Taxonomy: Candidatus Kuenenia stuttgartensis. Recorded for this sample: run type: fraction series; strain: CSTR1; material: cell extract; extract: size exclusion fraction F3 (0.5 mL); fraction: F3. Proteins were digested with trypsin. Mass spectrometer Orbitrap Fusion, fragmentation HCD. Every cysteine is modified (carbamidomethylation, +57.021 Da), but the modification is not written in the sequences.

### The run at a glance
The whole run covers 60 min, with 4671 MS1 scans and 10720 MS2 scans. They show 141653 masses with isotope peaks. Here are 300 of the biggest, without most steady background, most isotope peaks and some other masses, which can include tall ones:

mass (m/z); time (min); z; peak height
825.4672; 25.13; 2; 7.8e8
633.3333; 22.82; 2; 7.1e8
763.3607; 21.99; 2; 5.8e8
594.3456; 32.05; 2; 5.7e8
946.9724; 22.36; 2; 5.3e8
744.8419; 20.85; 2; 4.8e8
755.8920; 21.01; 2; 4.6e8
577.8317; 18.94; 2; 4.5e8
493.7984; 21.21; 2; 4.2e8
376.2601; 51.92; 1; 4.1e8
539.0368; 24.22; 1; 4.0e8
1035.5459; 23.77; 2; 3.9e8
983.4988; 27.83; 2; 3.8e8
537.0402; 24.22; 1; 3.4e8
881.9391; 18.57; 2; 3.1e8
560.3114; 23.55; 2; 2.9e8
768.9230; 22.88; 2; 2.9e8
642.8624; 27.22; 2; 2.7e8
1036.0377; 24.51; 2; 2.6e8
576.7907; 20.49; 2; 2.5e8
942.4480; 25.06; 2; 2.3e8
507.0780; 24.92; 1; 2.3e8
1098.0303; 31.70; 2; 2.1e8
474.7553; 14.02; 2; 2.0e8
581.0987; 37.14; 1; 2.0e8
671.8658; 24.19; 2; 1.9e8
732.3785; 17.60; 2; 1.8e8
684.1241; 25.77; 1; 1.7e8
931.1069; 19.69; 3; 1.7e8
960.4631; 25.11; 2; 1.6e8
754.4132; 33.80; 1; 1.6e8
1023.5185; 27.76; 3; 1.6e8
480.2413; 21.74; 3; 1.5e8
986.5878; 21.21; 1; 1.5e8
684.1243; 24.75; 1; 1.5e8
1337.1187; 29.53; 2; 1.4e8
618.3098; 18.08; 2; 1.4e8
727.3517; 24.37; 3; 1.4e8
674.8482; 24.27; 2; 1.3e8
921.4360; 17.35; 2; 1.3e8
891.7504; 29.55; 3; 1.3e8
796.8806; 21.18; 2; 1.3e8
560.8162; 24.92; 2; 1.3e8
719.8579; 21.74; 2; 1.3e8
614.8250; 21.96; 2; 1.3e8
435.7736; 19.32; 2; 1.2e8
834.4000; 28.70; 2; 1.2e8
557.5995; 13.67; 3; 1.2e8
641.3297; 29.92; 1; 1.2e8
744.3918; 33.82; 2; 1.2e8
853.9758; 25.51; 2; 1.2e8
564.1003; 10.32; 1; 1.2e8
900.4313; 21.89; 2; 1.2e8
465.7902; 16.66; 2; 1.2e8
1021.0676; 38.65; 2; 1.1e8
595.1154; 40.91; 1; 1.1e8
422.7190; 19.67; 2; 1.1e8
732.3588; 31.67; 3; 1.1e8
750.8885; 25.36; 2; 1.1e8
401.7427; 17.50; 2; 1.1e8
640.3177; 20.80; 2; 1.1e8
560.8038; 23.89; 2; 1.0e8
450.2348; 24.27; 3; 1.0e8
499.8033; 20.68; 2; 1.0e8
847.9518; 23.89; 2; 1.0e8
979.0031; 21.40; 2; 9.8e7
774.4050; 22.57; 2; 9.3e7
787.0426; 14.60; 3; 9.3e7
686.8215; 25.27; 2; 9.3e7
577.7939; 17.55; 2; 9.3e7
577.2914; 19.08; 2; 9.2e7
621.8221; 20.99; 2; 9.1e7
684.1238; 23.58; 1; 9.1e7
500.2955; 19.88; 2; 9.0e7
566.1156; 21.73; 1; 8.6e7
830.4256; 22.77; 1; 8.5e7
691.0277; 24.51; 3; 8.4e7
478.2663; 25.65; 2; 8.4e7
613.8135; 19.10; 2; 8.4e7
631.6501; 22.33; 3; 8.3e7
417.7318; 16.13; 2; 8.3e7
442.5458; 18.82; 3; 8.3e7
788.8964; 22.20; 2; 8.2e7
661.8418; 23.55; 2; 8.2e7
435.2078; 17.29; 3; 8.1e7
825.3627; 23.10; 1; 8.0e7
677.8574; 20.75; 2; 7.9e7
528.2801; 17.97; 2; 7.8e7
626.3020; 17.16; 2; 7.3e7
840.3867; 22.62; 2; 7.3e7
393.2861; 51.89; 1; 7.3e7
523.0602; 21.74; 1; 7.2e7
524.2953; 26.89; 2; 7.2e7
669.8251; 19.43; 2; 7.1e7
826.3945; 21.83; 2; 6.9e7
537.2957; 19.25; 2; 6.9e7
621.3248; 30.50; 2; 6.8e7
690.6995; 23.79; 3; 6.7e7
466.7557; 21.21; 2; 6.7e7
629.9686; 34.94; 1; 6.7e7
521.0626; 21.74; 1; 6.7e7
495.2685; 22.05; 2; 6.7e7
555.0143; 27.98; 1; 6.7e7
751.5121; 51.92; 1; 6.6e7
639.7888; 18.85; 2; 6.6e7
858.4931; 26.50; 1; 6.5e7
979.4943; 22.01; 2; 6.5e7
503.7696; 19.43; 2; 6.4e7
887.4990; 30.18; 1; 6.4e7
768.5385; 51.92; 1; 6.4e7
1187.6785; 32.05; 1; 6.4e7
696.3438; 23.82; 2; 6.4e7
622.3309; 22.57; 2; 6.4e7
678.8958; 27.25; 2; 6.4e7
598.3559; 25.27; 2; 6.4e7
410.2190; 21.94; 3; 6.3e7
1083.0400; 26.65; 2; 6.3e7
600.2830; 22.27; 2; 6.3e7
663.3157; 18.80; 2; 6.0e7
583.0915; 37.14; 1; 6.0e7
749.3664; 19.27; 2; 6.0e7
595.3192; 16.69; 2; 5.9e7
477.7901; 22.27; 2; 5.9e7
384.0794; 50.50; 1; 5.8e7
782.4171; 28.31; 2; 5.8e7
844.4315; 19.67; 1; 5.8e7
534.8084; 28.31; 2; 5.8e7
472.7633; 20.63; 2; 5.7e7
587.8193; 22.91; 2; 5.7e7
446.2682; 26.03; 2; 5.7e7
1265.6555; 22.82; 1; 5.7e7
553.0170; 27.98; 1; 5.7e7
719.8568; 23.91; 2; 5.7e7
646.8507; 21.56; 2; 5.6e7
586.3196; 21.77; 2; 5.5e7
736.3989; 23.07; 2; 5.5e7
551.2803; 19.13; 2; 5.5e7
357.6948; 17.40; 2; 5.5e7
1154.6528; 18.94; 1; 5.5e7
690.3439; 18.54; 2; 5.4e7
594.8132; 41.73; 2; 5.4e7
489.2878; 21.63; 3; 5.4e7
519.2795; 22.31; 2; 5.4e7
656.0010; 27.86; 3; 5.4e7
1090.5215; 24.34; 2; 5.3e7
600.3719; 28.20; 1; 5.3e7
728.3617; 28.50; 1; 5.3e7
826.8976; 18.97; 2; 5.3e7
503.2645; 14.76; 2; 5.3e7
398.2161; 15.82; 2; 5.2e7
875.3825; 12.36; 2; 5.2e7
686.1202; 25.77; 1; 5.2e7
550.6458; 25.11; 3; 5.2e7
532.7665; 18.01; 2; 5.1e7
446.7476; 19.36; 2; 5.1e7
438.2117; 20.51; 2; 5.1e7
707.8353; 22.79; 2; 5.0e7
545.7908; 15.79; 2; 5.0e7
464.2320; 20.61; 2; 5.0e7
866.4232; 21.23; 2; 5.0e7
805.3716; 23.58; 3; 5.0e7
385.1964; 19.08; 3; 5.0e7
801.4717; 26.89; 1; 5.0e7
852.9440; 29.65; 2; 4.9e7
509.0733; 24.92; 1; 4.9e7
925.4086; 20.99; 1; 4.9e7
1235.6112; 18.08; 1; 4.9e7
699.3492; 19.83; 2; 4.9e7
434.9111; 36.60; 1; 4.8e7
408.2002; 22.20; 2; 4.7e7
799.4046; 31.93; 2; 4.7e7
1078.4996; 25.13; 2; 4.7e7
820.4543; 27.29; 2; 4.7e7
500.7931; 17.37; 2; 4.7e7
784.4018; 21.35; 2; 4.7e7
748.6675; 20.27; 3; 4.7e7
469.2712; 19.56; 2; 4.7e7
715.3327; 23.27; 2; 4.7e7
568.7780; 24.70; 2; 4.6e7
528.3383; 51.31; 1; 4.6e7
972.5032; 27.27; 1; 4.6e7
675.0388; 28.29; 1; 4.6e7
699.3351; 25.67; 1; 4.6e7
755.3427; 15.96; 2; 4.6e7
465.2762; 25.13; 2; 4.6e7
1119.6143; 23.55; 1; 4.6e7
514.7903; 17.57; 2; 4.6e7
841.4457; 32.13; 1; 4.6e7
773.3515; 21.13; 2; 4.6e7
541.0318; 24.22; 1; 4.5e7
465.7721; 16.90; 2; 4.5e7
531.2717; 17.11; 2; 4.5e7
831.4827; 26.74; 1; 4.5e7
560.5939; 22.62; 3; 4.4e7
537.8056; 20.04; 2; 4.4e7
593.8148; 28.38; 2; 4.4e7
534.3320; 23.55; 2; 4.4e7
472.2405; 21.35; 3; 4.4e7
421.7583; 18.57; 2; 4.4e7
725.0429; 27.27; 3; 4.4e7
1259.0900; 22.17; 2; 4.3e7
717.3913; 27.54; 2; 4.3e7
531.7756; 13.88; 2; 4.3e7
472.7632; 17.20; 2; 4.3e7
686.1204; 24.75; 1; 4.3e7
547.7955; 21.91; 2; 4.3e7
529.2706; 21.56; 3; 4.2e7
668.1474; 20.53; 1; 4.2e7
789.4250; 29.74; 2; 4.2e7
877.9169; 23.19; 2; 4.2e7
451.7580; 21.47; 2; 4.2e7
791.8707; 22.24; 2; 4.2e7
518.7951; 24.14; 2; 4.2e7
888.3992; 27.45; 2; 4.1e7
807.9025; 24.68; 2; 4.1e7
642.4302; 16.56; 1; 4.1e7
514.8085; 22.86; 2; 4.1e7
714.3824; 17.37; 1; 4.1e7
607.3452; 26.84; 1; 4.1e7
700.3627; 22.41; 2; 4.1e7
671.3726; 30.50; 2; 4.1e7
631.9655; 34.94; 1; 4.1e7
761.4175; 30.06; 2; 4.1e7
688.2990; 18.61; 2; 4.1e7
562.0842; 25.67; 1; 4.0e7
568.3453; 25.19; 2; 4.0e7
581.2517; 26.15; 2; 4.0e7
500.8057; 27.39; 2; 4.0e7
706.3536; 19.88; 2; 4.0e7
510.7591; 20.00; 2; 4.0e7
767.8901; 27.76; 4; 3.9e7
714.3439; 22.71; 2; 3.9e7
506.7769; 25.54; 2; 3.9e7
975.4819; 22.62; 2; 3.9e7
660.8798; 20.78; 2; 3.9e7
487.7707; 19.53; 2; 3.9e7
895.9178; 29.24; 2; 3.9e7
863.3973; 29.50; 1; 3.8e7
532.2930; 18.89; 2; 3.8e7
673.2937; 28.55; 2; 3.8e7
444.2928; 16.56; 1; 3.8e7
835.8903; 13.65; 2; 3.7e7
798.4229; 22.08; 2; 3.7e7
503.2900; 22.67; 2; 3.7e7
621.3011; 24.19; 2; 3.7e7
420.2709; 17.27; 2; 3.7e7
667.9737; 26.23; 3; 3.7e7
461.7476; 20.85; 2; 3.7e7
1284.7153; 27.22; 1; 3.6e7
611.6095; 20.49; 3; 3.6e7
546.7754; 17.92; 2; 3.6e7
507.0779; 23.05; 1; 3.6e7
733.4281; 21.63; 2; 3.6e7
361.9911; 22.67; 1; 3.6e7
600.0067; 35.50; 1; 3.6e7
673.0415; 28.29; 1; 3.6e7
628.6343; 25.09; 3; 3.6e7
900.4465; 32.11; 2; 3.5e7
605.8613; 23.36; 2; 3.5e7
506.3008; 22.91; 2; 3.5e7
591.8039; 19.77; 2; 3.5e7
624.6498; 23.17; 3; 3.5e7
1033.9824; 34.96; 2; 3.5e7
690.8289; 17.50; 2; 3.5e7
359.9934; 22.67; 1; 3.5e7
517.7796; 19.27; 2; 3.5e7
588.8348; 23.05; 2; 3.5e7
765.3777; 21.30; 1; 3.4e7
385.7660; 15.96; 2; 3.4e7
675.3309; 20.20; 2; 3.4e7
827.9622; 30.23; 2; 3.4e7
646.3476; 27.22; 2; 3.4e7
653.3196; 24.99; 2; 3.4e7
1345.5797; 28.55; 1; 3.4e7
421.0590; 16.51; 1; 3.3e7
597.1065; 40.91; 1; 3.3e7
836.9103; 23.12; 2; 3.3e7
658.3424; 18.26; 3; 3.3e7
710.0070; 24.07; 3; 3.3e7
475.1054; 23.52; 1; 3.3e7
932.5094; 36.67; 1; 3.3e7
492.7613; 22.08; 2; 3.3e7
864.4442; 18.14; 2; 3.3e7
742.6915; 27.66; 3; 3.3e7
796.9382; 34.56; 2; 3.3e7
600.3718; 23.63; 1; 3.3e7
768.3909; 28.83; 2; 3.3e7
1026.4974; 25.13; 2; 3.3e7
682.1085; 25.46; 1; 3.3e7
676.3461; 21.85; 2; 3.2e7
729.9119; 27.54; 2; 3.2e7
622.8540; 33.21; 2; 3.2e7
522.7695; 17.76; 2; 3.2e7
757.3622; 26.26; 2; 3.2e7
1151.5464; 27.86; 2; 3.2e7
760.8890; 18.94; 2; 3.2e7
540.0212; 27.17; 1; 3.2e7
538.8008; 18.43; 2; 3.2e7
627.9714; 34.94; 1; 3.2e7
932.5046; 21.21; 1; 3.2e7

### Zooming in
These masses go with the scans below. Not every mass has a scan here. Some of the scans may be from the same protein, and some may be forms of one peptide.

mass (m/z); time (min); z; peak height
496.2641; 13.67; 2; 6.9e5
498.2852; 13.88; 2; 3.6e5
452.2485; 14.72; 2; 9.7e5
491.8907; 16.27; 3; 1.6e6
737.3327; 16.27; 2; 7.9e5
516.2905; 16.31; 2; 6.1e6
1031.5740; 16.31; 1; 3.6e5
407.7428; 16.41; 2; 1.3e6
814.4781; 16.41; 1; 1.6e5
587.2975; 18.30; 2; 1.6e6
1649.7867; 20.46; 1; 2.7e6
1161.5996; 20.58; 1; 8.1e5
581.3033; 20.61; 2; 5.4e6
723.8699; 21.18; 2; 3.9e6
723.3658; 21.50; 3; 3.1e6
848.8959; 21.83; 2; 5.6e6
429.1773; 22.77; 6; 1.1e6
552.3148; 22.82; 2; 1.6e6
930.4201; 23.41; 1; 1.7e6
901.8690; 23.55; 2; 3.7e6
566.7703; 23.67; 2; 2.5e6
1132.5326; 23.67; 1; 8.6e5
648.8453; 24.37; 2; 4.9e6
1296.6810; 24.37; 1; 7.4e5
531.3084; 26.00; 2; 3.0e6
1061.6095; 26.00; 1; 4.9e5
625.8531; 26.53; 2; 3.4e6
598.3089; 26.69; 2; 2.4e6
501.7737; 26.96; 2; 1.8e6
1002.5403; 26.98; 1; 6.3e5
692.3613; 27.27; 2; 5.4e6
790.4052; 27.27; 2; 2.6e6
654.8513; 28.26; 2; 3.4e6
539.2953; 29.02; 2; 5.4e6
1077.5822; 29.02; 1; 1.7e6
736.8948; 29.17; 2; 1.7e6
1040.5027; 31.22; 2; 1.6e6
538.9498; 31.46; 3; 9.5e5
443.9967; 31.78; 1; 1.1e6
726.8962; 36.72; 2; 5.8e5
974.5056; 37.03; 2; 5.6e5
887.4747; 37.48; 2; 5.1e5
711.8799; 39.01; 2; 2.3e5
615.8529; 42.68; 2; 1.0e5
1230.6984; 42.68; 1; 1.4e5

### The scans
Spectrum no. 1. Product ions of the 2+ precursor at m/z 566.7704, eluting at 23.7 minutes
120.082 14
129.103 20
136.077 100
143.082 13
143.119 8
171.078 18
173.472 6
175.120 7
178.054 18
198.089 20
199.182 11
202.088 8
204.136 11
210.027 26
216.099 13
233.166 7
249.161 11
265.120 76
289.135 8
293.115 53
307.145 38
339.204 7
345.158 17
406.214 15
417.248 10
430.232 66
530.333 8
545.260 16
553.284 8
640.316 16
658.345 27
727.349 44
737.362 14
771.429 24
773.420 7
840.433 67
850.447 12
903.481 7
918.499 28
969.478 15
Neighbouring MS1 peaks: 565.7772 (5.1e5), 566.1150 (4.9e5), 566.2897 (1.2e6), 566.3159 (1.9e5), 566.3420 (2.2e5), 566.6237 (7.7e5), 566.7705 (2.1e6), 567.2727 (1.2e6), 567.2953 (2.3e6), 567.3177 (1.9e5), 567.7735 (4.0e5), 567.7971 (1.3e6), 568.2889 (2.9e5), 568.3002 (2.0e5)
Ions assigned:
307.145	y2 +CK
406.214	y3 +V
553.284	y4 +F
640.316	y5 +S
727.349	y6 +S
840.433	y7 +L
969.478	y8 +E
293.115	b2 +YE
129.103	y1-H2O
289.135	y2-H2O
265.120	a2
120.082	Imm-F
136.077	Imm-Y
ID: YELSSFVCK, 0.99

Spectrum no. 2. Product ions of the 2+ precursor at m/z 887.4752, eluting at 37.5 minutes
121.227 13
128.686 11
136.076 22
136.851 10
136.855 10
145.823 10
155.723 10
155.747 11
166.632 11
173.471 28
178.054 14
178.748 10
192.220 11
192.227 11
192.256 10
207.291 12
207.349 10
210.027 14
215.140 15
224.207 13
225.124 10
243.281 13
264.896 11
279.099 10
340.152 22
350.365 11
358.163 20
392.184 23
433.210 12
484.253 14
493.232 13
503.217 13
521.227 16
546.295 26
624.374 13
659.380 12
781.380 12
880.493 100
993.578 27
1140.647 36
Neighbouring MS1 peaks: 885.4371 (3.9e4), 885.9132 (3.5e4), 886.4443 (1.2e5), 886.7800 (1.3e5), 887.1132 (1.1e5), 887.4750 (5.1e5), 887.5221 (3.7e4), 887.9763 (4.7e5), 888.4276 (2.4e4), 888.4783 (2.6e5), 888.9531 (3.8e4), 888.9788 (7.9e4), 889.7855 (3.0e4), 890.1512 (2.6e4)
Ions assigned:
484.253	y4
880.493	y8
993.578	y9 +L
1140.647	y10 +F
358.163	b3 +EID
521.227	b4 +Y
781.380	b6 +LF
225.124	b2-H2O
340.152	b3-H2O
503.217	b4-H2O
215.140	a2
493.232	a4
279.099	int. DY
392.184	int. IDY
624.374	int. PSVINL
136.076	Imm-Y
ID: EIDYLFLPSVINLTH, 0.90

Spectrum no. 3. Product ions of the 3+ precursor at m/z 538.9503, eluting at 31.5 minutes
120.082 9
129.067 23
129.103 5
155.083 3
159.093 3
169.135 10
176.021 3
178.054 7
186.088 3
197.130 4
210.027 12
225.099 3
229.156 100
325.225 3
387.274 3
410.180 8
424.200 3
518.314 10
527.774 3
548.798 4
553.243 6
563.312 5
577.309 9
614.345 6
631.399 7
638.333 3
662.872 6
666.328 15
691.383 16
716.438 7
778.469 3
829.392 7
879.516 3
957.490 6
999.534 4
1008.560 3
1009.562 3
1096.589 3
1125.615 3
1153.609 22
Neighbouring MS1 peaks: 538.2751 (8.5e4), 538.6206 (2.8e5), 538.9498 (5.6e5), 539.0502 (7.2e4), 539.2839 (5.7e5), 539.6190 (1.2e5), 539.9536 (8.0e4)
Ions assigned:
387.274	y3 +VIR
518.314	y4 +M
631.399	y5 +L
778.469	y6 +F
879.516	y7 +T
1008.560	y8 +E
225.099	b2 +SH
410.180	b4 +GQ
120.082	Imm-F
1009.562	y8 isotope
ID: SHGQPVETFLMVIR at M+1, 0.80; SHGQ[+0.9840]PVETFLMVIR, 0.10
A deamidated peptide is hard to tell from a heavier isotope of the unmodified one.

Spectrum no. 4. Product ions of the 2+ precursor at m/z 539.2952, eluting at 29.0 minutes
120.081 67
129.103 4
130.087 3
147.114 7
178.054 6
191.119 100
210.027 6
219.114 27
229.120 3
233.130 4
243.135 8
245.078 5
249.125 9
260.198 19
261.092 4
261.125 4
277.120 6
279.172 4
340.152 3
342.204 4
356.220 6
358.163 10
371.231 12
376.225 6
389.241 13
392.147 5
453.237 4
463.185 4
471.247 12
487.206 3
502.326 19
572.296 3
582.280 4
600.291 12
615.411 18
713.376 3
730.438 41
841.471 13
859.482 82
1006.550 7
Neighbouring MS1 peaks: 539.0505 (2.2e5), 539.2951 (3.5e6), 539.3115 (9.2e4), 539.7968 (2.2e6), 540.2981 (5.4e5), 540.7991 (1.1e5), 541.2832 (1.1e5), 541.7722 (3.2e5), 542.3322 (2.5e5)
Ions assigned:
147.114	y1 +K
260.198	y2 +L
389.241	y3 +E
502.326	y4 +L
615.411	y5 +I
730.438	y6 +D
859.482	y7 +E
1006.550	y8 +F
219.114	b2 +AF
463.185	b4 +ED
129.103	y1-H2O
130.087	y1-NH3
371.231	y3-H2O
841.471	y7-H2O
191.119	a2
229.120	int. DI
243.135	int. LE
245.078	int. ED
249.125	int. FE-CO
277.120	int. FE
340.152	int. EDI-H2O
342.204	int. DIL
356.220	int. ILE
358.163	int. EDI
392.147	int. FED
471.247	int. EDIL
120.081	Imm-F
ID: AFEDILELK, 0.99

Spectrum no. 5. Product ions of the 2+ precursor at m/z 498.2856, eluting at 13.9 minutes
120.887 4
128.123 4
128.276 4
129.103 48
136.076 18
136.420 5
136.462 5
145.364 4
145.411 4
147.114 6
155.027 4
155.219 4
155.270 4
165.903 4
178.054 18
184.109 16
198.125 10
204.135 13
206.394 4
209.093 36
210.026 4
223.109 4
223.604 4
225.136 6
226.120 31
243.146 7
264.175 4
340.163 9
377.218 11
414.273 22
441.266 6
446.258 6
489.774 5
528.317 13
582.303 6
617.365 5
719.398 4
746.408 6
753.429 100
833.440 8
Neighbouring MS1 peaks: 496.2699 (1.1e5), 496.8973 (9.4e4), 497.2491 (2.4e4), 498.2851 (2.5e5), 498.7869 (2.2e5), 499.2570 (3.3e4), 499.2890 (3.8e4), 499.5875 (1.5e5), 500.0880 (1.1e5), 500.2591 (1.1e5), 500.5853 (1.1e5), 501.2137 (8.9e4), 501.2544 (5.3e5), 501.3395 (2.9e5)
Ions assigned:
147.114	y1 +K
204.135	y2 +G
414.273	y4 +PL
528.317	y5 +N
753.429	y7 +PQ
377.218	y7++
441.266	y8++ +K
243.146	b2 +NK
582.303	b5 +PQN
129.103	y1-H2O
225.136	b2-H2O
226.120	b2-NH3
489.774	prec-NH3++
340.163	int. PQN
ID: NKPQNPLGK, 0.99

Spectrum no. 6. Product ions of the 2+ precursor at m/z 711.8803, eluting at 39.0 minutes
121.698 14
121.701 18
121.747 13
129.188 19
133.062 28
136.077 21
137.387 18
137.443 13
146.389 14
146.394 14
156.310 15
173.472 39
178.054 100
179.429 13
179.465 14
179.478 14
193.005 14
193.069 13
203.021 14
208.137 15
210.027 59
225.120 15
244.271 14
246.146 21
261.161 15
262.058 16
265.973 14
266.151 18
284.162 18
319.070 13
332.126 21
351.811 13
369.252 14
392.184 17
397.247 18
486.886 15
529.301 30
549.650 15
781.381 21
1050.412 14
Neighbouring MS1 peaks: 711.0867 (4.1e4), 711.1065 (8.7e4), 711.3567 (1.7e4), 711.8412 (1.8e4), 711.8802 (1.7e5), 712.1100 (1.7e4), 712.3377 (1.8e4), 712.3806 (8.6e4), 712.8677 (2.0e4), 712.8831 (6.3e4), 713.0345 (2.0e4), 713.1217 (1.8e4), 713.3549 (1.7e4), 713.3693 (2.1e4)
Compared with scan 2, this peptide measures about 351.19 Da lighter. The peaks in common include that scan's b6. Shifted by that mass: that scan's y4 to 133.062 (y1 here), y8 to 529.301 (y5 here).
Ions assigned:
133.062	y1 +N
246.146	y2 +I
529.301	y5 +PSV
781.381	b6
225.120	b2-H2O
136.077	Imm-Y
ID: EIDYLFLPSVIN, 0.55

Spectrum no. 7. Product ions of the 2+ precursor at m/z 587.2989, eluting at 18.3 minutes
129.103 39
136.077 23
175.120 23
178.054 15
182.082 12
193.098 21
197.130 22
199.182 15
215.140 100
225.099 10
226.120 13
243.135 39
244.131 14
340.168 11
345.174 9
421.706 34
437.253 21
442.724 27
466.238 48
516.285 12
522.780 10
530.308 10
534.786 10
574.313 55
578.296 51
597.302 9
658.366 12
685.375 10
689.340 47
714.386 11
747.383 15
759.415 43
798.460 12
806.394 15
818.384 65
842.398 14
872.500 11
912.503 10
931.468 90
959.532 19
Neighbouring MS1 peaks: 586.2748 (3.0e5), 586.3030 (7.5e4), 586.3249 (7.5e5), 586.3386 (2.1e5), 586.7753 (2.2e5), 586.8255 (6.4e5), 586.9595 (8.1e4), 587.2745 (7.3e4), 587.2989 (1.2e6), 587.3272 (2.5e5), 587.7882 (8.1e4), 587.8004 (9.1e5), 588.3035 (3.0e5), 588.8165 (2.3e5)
Ions assigned:
175.120	y1 +R
437.253	y3 +YV
574.313	y4 +H
689.340	y5 +D
345.174	y5++
818.384	y6 +E
931.468	y7 +L
466.238	y7++
522.780	y8++ +I
243.135	b2 +EI
215.140	a2
578.296	prec-H2O++
136.077	Imm-Y
ID: EILEDHYVR, 0.99

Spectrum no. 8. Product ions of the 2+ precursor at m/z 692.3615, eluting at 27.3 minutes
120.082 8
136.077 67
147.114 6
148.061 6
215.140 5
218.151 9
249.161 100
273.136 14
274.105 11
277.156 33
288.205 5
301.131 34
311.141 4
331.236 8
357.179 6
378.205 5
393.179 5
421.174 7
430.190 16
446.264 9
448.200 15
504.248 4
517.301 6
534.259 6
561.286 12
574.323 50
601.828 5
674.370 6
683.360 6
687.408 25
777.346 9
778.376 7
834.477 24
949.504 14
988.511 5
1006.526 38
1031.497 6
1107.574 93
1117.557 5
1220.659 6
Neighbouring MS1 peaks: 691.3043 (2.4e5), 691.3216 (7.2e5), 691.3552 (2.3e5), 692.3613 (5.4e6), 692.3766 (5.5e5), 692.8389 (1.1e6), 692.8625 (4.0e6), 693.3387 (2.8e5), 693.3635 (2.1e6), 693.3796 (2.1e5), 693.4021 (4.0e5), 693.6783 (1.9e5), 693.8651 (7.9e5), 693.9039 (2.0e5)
Ions assigned:
147.114	y1 +K
218.151	y2 +A
331.236	y3 +I
446.264	y4 +D
517.301	y5 +A
574.323	y6 +G
687.408	y7 +I
834.477	y8 +F
949.504	y9 +D
1006.526	y10 +G
1107.574	y11 +T
1220.659	y12 +L
277.156	b2 +YL
378.205	b3 +T
988.511	y10-H2O
601.828	y12-H2O++
249.161	a2
683.360	prec-H2O++
215.140	int. LT
274.105	int. TGD
357.179	int. IGAD
421.174	int. TGDF
120.082	Imm-F
136.077	Imm-Y
ID: YLTGDFIGADIAK, 0.99

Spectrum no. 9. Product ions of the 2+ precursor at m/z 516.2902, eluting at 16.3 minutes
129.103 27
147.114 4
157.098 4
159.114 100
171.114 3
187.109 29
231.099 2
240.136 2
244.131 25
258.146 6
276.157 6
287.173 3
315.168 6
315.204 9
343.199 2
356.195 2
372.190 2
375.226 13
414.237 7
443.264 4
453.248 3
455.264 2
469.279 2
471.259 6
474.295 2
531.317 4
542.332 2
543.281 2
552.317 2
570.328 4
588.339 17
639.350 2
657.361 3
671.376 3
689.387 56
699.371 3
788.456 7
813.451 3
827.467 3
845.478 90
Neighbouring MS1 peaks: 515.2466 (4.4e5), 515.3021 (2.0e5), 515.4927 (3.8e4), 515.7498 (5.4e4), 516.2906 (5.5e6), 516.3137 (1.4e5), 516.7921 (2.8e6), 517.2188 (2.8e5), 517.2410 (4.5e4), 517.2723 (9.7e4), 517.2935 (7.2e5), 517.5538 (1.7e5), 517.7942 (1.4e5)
Ions assigned:
147.114	y1 +K
276.157	y2 +E
375.226	y3 +V
474.295	y4 +V
531.317	y5 +G
588.339	y6 +G
689.387	y7 +T
788.456	y8 +V
845.478	y9 +G
187.109	b2 +SV
244.131	b3 +G
343.199	b4 +V
657.361	b8
129.103	y1-H2O
258.146	y2-H2O
570.328	y6-H2O
671.376	y7-H2O
827.467	y9-H2O
414.237	y9-H2O++
639.350	b8-H2O
159.114	a2
315.204	a4
157.098	int. VG
315.168	int. GVTG
ID: SVGVTGGVVEK, 0.99

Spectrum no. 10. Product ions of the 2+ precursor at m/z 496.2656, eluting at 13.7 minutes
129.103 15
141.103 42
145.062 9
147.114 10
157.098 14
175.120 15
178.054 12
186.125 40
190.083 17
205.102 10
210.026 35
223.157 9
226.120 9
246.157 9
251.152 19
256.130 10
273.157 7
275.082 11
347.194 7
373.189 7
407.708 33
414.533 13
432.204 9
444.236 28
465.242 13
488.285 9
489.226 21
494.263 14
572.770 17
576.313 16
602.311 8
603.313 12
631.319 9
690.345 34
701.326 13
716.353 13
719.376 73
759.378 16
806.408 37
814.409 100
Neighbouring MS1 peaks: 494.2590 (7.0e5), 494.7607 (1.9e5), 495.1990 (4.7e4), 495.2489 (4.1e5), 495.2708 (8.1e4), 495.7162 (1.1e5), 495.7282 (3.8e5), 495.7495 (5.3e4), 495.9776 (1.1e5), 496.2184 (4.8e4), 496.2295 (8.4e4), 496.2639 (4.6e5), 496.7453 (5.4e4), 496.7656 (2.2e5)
Ions assigned: -
ID: unassigned

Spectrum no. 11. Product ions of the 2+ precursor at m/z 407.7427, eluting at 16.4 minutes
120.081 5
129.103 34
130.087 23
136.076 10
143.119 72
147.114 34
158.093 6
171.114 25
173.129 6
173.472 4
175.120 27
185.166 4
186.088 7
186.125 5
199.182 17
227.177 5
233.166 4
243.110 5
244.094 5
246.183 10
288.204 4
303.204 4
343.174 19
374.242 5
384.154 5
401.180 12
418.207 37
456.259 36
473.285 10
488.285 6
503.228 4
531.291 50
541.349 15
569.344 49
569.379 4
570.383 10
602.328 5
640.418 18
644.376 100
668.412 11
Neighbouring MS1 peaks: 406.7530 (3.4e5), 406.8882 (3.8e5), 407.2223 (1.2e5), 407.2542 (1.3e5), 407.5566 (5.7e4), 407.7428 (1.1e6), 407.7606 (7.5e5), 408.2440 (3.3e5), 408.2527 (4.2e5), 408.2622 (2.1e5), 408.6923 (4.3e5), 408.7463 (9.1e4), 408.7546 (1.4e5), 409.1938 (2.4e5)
Ions assigned:
175.120	y1 +R
418.207	y3 +NE
531.291	y4 +I
644.376	y5 +L
171.114	b2 +AV
158.093	y1-NH3
401.180	y3-NH3
143.119	a2
199.182	int. LI-CO
227.177	int. LI
244.094	int. NE
ID: AVLINER, 0.95

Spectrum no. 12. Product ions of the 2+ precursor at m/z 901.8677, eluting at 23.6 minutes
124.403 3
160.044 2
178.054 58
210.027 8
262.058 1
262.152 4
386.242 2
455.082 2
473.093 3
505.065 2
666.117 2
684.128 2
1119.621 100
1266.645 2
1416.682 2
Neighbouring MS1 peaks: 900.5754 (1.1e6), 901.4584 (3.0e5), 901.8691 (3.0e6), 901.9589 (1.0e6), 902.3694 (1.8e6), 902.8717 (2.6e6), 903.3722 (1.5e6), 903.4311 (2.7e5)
Ions assigned: -
ID: no peptide assigned

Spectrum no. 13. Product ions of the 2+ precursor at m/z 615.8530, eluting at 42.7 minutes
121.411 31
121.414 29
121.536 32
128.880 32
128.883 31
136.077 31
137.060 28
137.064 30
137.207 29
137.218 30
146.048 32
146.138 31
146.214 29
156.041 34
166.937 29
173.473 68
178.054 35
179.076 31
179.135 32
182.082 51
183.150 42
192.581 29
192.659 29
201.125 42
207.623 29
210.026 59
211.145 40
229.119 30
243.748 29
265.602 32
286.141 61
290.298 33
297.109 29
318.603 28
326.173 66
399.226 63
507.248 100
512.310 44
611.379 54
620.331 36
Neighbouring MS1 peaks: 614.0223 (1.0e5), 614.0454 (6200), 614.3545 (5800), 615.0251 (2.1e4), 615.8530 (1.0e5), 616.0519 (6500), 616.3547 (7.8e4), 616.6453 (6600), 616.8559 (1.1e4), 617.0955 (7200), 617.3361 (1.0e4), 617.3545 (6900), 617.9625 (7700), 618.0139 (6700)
Ions assigned:
182.082	y1 +Y
297.109	y2 +D
507.248	y4 +PL
620.331	y5 +I
229.119	b2 +DL
286.141	b3 +G
399.226	b4 +I
512.310	b5 +L
611.379	b6 +V
201.125	a2
326.173	int. PLD
136.077	Imm-Y
ID: DLGILVIPLDY, 0.99

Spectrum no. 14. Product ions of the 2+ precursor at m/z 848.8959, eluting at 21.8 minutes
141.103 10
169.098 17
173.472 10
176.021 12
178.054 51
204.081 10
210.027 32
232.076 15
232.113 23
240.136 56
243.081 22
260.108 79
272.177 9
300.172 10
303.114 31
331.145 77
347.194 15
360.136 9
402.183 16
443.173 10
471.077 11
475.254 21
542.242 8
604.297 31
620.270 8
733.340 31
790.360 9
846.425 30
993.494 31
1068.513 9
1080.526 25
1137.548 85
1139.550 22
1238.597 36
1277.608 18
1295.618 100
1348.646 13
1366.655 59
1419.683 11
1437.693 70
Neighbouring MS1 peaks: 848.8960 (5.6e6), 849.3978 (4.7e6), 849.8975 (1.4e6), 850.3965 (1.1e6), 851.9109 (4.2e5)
Ions assigned:
347.194	y3 +AEK
475.254	y4 +Q
604.297	y5 +E
733.340	y6 +E
846.425	y7 +L
993.494	y8 +F
1080.526	y9 +S
1137.548	y10 +G
1238.597	y11 +T
1295.618	y12 +G
1366.655	y13 +A
1437.693	y14 +A
260.108	b2 +VC
331.145	b3 +A
402.183	b4 +A
1277.608	y12-H2O
1348.646	y13-H2O
1419.683	y14-H2O
790.360	y15-H2O++
542.242	b6-H2O
232.113	a2
204.081	int. CA-CO
232.076	int. CA
303.114	int. CAA
360.136	int. CAAG
ID: VCAAGTGSFLEEQAEK, 0.99

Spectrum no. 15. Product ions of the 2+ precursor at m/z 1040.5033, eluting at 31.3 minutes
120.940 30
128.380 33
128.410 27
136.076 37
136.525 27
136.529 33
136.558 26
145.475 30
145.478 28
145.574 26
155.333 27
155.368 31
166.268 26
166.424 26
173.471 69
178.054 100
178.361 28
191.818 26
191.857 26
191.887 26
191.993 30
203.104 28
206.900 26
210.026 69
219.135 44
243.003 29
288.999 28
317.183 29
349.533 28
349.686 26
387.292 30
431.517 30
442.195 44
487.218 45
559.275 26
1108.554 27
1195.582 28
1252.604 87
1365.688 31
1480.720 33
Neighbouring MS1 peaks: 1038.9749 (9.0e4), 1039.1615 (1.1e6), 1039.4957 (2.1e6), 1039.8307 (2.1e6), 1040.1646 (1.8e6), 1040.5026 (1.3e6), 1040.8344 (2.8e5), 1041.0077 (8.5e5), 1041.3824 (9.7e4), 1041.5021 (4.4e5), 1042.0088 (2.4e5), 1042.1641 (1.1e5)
Ions assigned:
1108.554	y11
1195.582	y12 +S
1252.604	y13 +G
1365.688	y14 +L
1480.720	y15 +D
487.218	b5
ID: SGENVLDLGSGGGIDCFIAAK, 0.90

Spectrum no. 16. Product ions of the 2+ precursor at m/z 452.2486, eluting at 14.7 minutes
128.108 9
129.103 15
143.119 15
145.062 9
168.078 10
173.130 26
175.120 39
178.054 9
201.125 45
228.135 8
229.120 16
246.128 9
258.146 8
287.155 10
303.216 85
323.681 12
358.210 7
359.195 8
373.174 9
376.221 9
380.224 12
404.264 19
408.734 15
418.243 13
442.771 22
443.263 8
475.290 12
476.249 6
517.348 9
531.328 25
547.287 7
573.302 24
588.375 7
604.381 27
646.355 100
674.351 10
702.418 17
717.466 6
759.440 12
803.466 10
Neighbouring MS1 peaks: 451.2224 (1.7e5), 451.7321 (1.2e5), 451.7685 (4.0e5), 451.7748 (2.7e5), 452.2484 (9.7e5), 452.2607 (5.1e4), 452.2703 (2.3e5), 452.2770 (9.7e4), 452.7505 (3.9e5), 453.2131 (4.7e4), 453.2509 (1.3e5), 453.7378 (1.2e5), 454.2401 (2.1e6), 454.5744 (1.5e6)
Ions assigned:
175.120	y1 +R
303.216	y2 +K
418.243	y3 +D
531.328	y4 +L
646.355	y5 +D
323.681	y5++
759.440	y6 +I
380.224	y6++
408.734	y7++ +G
145.062	b2 +SG
258.146	b3 +I
373.174	b4 +D
201.125	int. ID-CO
229.120	int. ID
ID: SGIDLDKR, 0.99

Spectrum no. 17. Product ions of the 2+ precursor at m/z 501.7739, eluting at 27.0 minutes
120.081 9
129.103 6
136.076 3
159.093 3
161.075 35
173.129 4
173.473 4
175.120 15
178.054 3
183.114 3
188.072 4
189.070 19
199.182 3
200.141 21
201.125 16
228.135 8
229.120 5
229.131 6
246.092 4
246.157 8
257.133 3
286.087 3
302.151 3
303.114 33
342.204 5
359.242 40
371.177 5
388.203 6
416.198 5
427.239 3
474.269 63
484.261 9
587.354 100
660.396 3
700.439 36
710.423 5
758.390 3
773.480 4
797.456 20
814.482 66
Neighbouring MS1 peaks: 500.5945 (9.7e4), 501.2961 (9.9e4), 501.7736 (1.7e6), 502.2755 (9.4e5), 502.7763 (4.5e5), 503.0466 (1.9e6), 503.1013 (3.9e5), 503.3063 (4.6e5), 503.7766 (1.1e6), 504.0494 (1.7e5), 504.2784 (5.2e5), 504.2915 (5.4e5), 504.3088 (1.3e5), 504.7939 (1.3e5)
Ions assigned:
175.120	y1 +R
246.157	y2 +A
359.242	y3 +I
474.269	y4 +D
587.354	y5 +L
700.439	y6 +L
814.482	y7 +N
189.070	b2 +GM
303.114	b3 +N
416.198	b4 +L
229.131	y2-NH3
797.456	y7-NH3
286.087	b3-NH3
161.075	a2
388.203	a4
200.141	int. NL-CO
201.125	int. LD-CO
228.135	int. NL
229.120	int. LD
246.092	int. MN
342.204	int. LLD
ID: GMNLLDIAR, 0.99

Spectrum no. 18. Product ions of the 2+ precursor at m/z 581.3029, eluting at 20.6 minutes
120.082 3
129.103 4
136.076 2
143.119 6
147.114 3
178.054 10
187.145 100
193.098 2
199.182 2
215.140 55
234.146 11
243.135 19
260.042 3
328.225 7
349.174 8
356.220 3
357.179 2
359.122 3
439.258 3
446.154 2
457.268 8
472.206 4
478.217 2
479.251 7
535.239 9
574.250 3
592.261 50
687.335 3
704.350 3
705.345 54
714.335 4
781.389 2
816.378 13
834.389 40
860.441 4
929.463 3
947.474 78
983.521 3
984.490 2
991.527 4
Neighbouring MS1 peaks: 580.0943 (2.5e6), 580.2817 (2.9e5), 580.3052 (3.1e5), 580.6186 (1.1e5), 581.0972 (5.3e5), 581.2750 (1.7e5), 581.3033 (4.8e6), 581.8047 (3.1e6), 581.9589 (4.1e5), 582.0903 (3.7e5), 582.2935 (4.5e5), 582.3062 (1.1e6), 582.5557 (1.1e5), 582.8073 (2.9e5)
Ions assigned:
147.114	y1 +K
234.146	y2 +S
349.174	y3 +D
478.217	y4 +E
535.239	y5 +G
592.261	y6 +G
705.345	y7 +I
834.389	y8 +E
947.474	y9 +I
215.140	b2 +TI
328.225	b3 +I
457.268	b4 +E
129.103	y1-H2O
574.250	y6-H2O
687.335	y7-H2O
816.378	y8-H2O
929.463	y9-H2O
439.258	b4-H2O
187.145	a2
243.135	int. IE
356.220	int. IIE
357.179	int. EIGG
359.122	int. GGED
ID: TIIEIGGEDSK, 0.99

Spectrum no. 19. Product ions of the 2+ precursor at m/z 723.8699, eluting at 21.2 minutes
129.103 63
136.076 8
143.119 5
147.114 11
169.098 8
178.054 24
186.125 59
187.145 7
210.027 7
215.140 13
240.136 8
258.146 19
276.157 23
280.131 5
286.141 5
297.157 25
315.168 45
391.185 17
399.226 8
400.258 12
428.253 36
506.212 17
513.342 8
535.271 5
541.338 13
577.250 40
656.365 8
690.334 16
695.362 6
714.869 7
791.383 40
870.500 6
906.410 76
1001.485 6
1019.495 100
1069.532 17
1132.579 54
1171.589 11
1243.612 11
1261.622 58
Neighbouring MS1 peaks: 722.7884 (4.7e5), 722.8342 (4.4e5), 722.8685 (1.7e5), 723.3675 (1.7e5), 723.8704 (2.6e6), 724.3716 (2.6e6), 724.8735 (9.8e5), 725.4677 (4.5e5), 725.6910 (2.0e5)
Ions assigned:
147.114	y1 +K
276.157	y2 +E
391.185	y3 +D
506.212	y4 +D
577.250	y5 +A
690.334	y6 +I
791.383	y7 +T
906.410	y8 +D
1019.495	y9 +L
1132.579	y10 +I
1261.622	y11 +E
695.362	y12++ +K
186.125	b2 +GK
315.168	b3 +E
428.253	b4 +I
541.338	b5 +L
656.365	b6 +D
870.500	b8 +TI
1171.589	b11 +ADD
129.103	y1-H2O
258.146	y2-H2O
1001.485	y9-H2O
1243.612	y11-H2O
169.098	b2-NH3
297.157	b3-H2O
400.258	a4
513.342	a5
714.869	prec-H2O++
187.145	int. TI-CO
215.140	int. TI
ID: GKEILDTIADDEK, 0.99

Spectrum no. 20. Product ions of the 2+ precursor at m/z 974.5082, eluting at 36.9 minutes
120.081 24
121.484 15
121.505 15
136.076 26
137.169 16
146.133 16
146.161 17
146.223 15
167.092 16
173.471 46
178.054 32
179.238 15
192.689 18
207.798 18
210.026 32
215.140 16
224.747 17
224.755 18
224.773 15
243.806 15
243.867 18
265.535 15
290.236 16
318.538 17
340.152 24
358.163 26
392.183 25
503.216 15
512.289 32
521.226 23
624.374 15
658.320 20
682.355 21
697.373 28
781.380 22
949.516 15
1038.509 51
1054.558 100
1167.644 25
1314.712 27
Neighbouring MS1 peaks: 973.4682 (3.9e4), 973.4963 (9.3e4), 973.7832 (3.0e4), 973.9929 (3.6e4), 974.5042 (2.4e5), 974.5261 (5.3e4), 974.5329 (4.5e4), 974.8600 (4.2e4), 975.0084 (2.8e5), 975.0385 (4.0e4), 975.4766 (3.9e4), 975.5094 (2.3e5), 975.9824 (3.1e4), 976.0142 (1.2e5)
Relative to scan 2, this peptide measures about 174.07 Da heavier. Recurring here: scan 2's b3, b4 and b6. Moved by the same mass: scan 2's y4 to 658.320 (y6 here), y8 to 1054.558 (y10 here), y9 to 1167.644 (y11 here), y10 to 1314.712 (y12 here).
Ions assigned:
658.320	y6
1054.558	y10
1167.644	y11 +L
1314.712	y12 +F
358.163	b3 +EID
521.226	b4 +Y
781.380	b6 +LF
340.152	b3-H2O
503.216	b4-H2O
215.140	a2
392.183	int. IDY
624.374	int. PSVINL
120.081	Imm-F
136.076	Imm-Y
ID: EIDYLFLPSVINLTHSS, 0.90

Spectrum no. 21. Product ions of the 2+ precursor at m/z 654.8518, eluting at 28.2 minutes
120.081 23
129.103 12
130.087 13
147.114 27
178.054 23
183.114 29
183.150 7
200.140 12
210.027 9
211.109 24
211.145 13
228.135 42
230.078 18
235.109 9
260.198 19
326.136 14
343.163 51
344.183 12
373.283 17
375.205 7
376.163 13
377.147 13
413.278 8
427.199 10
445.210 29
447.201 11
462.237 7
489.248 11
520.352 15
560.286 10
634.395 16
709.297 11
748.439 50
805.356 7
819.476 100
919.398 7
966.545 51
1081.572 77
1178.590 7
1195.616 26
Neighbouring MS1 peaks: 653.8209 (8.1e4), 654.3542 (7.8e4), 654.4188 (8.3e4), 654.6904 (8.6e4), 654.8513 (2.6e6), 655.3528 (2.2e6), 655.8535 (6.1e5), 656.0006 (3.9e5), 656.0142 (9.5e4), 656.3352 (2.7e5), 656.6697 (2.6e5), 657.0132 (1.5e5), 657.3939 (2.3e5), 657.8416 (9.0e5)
Ions assigned:
147.114	y1 +K
260.198	y2 +I
373.283	y3 +L
520.352	y4 +F
634.395	y5 +N
748.439	y6 +N
819.476	y7 +A
966.545	y8 +F
1081.572	y9 +D
1195.616	y10 +N
228.135	b2 +LN
343.163	b3 +D
129.103	y1-H2O
130.087	y1-NH3
1178.590	y10-NH3
211.109	b2-NH3
326.136	b3-NH3
919.398	b8-NH3
200.140	a2
230.078	int. ND
375.205	int. NFL
376.163	int. NNF
377.147	int. NDF
447.201	int. FANN
489.248	int. NNFL
120.081	Imm-F
ID: LNDFANNFLIK, 0.99

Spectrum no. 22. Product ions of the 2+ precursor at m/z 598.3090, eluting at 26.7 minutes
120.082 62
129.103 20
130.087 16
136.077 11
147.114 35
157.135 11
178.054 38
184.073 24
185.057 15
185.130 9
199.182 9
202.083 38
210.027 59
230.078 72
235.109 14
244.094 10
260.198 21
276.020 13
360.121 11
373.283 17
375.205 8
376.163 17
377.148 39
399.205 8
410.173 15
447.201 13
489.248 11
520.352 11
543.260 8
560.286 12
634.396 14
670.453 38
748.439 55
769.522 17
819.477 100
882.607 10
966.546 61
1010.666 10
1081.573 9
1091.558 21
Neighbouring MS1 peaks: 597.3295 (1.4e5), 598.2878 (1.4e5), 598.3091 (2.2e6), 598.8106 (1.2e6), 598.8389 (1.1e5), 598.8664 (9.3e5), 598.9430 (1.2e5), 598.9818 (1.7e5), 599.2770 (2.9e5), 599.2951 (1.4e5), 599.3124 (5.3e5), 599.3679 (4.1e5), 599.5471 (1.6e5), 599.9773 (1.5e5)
Relative to scan 21, this peptide measures about 113.09 Da lighter. The peaks in common include that scan's y2, y3, y4, y5, y6, y7, y8 and y9. Shifted by that mass: scan 21's b3 to 230.078 (b2 here).
Ions assigned:
147.114	y1 +K
260.198	y2 +I
373.283	y3 +L
520.352	y4 +F
634.396	y5 +N
748.439	y6 +N
819.477	y7 +A
966.546	y8 +F
1081.573	y9 +D
230.078	b2 +ND
377.148	b3 +F
129.103	y1-H2O
130.087	y1-NH3
360.121	b3-NH3
202.083	a2
375.205	int. NFL
376.163	int. NNF
447.201	int. FANN
489.248	int. NNFL
120.082	Imm-F
ID: NDFANNFLIK, 0.99

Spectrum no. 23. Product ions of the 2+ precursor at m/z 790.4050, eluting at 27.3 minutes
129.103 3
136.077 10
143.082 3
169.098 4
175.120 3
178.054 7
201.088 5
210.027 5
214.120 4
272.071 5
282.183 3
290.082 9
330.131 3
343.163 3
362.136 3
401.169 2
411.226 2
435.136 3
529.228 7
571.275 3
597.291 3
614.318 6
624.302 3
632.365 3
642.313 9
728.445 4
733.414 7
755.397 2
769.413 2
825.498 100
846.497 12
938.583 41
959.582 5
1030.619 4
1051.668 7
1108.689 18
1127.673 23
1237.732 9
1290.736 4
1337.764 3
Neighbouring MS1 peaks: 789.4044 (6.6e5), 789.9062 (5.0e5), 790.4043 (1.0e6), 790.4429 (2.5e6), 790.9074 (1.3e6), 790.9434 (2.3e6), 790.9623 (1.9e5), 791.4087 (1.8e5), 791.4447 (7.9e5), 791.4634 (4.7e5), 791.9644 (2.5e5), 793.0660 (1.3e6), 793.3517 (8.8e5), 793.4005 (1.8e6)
Ions assigned:
632.365	y6
733.414	y7 +T
846.497	y8 +L
959.582	y9 +I
1030.619	y10 +A
1127.673	y11 +P
1290.736	y12 +Y
290.082	b2 +EC
129.103	y1-H2O
272.071	b2-H2O
435.136	b3-H2O
282.183	int. PAI
136.077	Imm-Y
ID: ECYPAILTTGDIVK, 0.99
Further peaks fit a co-eluting peptide: AAAEEGILPGGGVGLIR/2 at m/z 790.44, with b2 143.082, y1 175.120, b3 214.120, b4 343.163, b6 529.228, b7 642.313, y8 728.445, b8 755.397, y9 825.498, y10 938.583, y11 1051.668, y12 1108.689, y13 1237.732

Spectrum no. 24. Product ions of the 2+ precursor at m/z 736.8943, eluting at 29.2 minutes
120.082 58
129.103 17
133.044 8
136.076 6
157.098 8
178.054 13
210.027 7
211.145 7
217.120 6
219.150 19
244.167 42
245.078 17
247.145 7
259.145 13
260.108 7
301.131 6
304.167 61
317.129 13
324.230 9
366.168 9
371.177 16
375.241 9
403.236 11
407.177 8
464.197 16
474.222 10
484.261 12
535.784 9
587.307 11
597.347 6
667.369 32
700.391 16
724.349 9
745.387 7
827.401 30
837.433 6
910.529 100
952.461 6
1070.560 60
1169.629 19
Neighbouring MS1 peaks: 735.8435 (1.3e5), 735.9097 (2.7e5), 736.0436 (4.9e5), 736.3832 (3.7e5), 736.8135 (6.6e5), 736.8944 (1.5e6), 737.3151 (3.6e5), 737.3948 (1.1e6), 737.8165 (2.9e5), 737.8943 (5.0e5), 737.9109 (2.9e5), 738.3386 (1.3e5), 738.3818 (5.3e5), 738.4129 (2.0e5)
Ions assigned:
244.167	y2 +PK
474.222	y4 +DD
587.307	y5 +I
700.391	y6 +L
910.529	y8 +PI
1070.560	y9 +C
535.784	y9++
1169.629	y10 +V
157.098	b2 +GV
304.167	b3 +F
403.236	b4 +V
129.103	a2
375.241	a4
211.145	int. PI
219.150	int. VF-CO
247.145	int. VF
260.108	int. VC
324.230	int. PIL
371.177	int. CPI
407.177	int. FVC
484.261	int. CPIL
667.369	int. PILIDD
120.082	Imm-F
133.044	Imm-C(cam)
ID: GVFVCPILIDDPK, 0.99

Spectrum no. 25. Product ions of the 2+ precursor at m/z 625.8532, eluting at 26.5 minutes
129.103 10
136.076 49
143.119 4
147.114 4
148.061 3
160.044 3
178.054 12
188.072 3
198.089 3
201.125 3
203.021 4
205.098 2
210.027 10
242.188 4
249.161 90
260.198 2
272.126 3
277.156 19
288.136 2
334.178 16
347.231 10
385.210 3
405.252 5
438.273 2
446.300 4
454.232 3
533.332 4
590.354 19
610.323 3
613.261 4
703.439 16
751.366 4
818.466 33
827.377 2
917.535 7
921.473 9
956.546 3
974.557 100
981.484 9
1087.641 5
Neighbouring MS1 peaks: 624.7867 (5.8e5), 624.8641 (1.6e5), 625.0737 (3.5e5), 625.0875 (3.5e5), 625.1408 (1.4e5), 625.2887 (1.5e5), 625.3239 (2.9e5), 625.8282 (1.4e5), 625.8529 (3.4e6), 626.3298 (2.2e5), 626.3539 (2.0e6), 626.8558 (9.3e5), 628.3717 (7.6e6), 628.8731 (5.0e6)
Ions assigned:
147.114	y1 +K
260.198	y2 +I
347.231	y3 +S
446.300	y4 +V
533.332	y5 +S
590.354	y6 +G
703.439	y7 +I
818.466	y8 +D
917.535	y9 +V
974.557	y10 +G
1087.641	y11 +I
277.156	b2 +YI
334.178	b3 +G
129.103	y1-H2O
242.188	y2-H2O
956.546	y10-H2O
249.161	a2
201.125	int. SI
272.126	int. GVD
385.210	int. IGVD
136.076	Imm-Y
ID: YIGVDIGSVSIK, 0.99

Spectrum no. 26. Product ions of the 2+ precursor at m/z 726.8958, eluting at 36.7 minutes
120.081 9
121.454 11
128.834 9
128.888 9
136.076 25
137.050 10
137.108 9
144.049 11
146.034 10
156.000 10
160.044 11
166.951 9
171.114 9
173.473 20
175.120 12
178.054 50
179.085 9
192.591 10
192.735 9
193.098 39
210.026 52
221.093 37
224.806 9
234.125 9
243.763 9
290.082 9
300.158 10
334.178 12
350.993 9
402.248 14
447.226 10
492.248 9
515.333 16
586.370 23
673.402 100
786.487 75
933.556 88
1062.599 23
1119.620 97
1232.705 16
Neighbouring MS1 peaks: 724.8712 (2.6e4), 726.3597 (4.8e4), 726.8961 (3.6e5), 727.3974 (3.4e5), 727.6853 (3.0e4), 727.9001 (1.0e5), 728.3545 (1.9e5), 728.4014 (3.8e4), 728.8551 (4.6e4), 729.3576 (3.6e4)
Ions assigned:
175.120	y1 +R
402.248	y3 +VQ
515.333	y4 +I
586.370	y5 +A
673.402	y6 +S
786.487	y7 +I
933.556	y8 +F
1062.599	y9 +E
1119.620	y10 +G
1232.705	y11 +L
221.093	b2 +GY
334.178	b3 +L
193.098	a2
171.114	int. LG
300.158	int. LGE
447.226	int. LGEF
120.081	Imm-F
136.076	Imm-Y
ID: GYLGEFISAIVQR, 0.99

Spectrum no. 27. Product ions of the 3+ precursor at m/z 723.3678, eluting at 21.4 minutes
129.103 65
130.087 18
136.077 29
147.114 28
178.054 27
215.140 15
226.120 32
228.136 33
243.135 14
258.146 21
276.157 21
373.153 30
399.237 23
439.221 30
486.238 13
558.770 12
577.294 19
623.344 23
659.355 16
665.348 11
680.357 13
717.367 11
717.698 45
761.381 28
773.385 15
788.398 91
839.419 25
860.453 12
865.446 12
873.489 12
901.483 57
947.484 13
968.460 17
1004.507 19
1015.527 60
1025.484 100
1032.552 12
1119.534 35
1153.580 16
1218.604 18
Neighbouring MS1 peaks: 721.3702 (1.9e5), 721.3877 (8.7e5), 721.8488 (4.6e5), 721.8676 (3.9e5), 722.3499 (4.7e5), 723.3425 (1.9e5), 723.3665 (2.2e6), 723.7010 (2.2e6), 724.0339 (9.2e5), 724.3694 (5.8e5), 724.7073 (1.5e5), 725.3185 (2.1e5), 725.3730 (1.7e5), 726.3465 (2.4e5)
Ions assigned:
147.114	y1 +K
276.157	y2 +E
439.221	y3 +Y
623.344	y5 +AL
839.419	y7 +TD
968.460	y8 +E
1025.484	y9 +G
1153.580	y10 +K
577.294	y10++
680.357	y17+++
243.135	b2 +EI
399.237	b3 +R
659.355	b5 +PY
788.398	b6 +E
901.483	b7 +I
1015.527	b8 +N
665.348	b11++ +KGE
773.385	b13++ +TD
865.446	b15++ +AL
129.103	y1-H2O
130.087	y1-NH3
258.146	y2-H2O
215.140	a2
873.489	a7
717.367	prec-H2O+++
717.698	prec-NH3+++
228.136	int. IN
136.077	Imm-Y
ID: EIRPYEINKGETDALYEK, 0.99

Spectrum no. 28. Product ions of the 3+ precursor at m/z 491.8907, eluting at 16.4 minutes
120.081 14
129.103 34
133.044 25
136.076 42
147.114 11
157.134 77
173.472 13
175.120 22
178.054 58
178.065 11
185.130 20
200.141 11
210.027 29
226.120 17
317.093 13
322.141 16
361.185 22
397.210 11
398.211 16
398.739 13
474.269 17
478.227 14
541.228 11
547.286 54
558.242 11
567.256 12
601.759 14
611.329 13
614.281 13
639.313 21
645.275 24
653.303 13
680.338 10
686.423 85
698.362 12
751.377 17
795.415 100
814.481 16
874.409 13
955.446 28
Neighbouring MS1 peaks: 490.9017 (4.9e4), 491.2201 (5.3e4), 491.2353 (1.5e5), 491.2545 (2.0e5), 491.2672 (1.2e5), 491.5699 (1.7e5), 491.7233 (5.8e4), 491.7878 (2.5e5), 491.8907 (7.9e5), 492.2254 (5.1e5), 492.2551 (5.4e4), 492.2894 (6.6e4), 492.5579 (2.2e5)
Ions assigned:
175.120	y1 +R
361.185	y3 +GE
474.269	y4 +L
611.329	y5 +H
698.362	y6 +S
795.415	y7 +P
398.211	y7++
955.446	y8 +C
478.227	y8++
558.242	y9++ +C
601.759	y10++ +S
645.275	y11++ +S
185.130	b2 +AL
157.134	a2
133.044	Imm-C(cam)
ID: ALSSCCPSHLGER, 0.99

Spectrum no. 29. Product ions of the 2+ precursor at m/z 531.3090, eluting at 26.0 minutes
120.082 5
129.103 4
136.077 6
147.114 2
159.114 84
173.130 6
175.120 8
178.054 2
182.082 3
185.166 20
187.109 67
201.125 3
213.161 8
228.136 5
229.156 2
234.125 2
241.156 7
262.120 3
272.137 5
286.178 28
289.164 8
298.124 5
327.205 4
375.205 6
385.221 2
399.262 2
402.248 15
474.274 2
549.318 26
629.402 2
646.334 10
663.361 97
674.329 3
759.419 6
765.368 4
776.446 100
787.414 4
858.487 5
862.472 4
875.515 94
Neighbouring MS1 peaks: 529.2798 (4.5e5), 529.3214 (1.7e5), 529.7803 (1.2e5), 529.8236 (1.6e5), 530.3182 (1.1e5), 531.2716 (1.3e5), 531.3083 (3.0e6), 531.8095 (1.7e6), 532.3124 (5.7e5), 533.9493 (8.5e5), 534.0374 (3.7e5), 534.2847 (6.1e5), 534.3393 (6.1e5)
Ions assigned:
175.120	y1 +R
289.164	y2 +N
402.248	y3 +I
549.318	y4 +F
663.361	y5 +N
776.446	y6 +L
875.515	y7 +V
187.109	b2 +SV
286.178	b3 +V
399.262	b4 +L
272.137	y2-NH3
385.221	y3-NH3
646.334	y5-NH3
759.419	y6-NH3
858.487	y7-NH3
159.114	a2
185.166	int. VL-CO
213.161	int. VL
228.136	int. LN
234.125	int. NF-CO
262.120	int. NF
327.205	int. VLN
375.205	int. LNF
474.274	int. VLNF
120.082	Imm-F
ID: SVVLNFINR, 0.99

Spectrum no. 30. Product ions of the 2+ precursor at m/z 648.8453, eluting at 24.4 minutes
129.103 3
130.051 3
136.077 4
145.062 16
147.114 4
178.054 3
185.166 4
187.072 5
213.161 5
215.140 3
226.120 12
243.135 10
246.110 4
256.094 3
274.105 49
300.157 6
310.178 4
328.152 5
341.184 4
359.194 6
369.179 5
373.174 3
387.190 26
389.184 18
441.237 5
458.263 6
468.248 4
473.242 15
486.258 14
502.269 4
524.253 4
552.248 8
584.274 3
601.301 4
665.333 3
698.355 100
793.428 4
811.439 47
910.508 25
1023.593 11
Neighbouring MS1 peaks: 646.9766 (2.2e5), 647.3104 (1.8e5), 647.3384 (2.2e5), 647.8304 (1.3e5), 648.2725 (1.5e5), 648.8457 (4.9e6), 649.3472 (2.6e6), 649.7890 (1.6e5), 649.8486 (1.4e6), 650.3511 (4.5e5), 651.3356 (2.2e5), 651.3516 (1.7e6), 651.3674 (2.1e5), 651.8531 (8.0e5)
Ions assigned:
147.114	y1 +K
310.178	y2 +Y
473.242	y3 +Y
601.301	y4 +Q
698.355	y5 +P
811.439	y6 +I
910.508	y7 +V
1023.593	y8 +L
145.062	b2 +SG
274.105	b3 +E
387.190	b4 +L
486.258	b5 +V
129.103	y1-H2O
584.274	y4-NH3
256.094	b3-H2O
369.179	b4-H2O
468.248	b5-H2O
246.110	a3
359.194	a4
458.263	a5
185.166	int. LV-CO
187.072	int. GE
213.161	int. LV
215.140	int. EL-CO
226.120	int. PQ
243.135	int. EL
300.157	int. GEL
389.184	int. PQY
502.269	int. IPQY
552.248	int. PQYY
136.077	Imm-Y
ID: SGELVIPQYYK, 0.99

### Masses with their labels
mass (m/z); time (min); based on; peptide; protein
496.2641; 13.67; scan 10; no label; -
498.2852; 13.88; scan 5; NKPQNPLGK; CoA activase (Q1Q104)
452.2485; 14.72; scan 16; SGIDLDKR; CoA activase (Q1Q104)
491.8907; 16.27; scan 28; ALSSCCPSHLGER; CoA activase (Q1Q104)
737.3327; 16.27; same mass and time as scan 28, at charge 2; ALSSCCPSHLGER; CoA activase (Q1Q104)
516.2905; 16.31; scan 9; SVGVTGGVVEK; CoA activase (Q1Q104)
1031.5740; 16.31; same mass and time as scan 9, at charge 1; SVGVTGGVVEK; CoA activase (Q1Q104)
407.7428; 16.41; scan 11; AVLINER; CoA activase (Q1Q104)
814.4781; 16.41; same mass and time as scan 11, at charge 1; AVLINER; CoA activase (Q1Q104)
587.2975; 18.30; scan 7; EILEDHYVR; CoA activase (Q1Q104)
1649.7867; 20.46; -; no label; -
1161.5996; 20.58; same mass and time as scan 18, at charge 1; TIIEIGGEDSK; CoA activase (Q1Q104)
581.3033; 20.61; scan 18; TIIEIGGEDSK; CoA activase (Q1Q104)
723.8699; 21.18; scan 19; GKEILDTIADDEK; CoA activase (Q1Q104)
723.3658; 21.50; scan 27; EIRPYEINKGETDALYEK; CoA activase (Q1Q104)
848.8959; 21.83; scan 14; VCAAGTGSFLEEQAEK; CoA activase (Q1Q104)
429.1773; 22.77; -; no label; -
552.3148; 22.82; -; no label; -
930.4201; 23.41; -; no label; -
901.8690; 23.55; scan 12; no label; -
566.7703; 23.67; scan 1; YELSSFVCK; CoA activase (Q1Q104)
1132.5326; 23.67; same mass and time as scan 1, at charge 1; YELSSFVCK; CoA activase (Q1Q104)
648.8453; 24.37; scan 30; SGELVIPQYYK; CoA activase (Q1Q104)
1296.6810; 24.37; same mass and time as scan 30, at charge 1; SGELVIPQYYK; CoA activase (Q1Q104)
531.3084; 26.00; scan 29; SVVLNFINR; CoA activase (Q1Q104)
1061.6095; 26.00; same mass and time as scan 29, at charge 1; SVVLNFINR; CoA activase (Q1Q104)
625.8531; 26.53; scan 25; YIGVDIGSVSIK; CoA activase (Q1Q104)
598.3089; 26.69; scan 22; NDFANNFLIK; CoA activase (Q1Q104)
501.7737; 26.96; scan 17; GMNLLDIAR; CoA activase (Q1Q104)
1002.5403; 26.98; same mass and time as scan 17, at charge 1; GMNLLDIAR; CoA activase (Q1Q104)
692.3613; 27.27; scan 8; YLTGDFIGADIAK; CoA activase (Q1Q104)
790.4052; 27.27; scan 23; ECYPAILTTGDIVK; CoA activase (Q1Q104)
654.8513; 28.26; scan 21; LNDFANNFLIK; CoA activase (Q1Q104)
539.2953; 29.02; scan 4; AFEDILELK; CoA activase (Q1Q104)
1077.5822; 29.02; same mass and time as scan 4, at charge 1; AFEDILELK; CoA activase (Q1Q104)
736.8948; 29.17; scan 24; GVFVCPILIDDPK; Arsenite methyltransferase (Q1PWV4)
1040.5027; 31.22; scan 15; SGENVLDLGSGGGIDCFIAAK; Arsenite methyltransferase (Q1PWV4)
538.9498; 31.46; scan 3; SHGQPVETFLMVIR at M+1 (uncertain); CoA activase (Q1Q104)
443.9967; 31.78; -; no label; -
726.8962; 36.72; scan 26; GYLGEFISAIVQR; CoA activase (Q1Q104)
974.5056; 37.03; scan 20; EIDYLFLPSVINLTHSS; CoA activase (Q1Q104)
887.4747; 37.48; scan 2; EIDYLFLPSVINLTH; CoA activase (Q1Q104)
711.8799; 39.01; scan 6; EIDYLFLPSVIN (uncertain); CoA activase (Q1Q104), if the peptide is right
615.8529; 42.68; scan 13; DLGILVIPLDY; CoA activase (Q1Q104)
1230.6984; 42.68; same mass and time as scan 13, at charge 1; DLGILVIPLDY; CoA activase (Q1Q104)

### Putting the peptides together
- Scans 1, 2, 3, 4, 5, 7, 8, 9, 11, 13, 14, 16, 17, 18, 19, 20, 21, 22, 23, 25, 26, 27, 28, 29 and 30: 25 peptides of CoA activase (kuste2937, Q1Q104, Kuenenia stuttgartiensis). These scans cover residues 14-32, 34-56, 108-118, 244-263, 394-406, 452-467, 480-492, 521-529, 603-611, 669-677, 745-761, 782-789, 817-827, 847-859, 885-895, 1059-1072, 1158-1175, 1187-1195, 1225-1235 and 1272-1284 of its 1431 residues. Scan 6 may belong here too.
- Scans 15 and 24: 2 peptides of Arsenite methyltransferase (kustc0972, Q1PWV4, Kuenenia stuttgartiensis). These scans cover residues 200-212 and 309-329 of its 563 residues.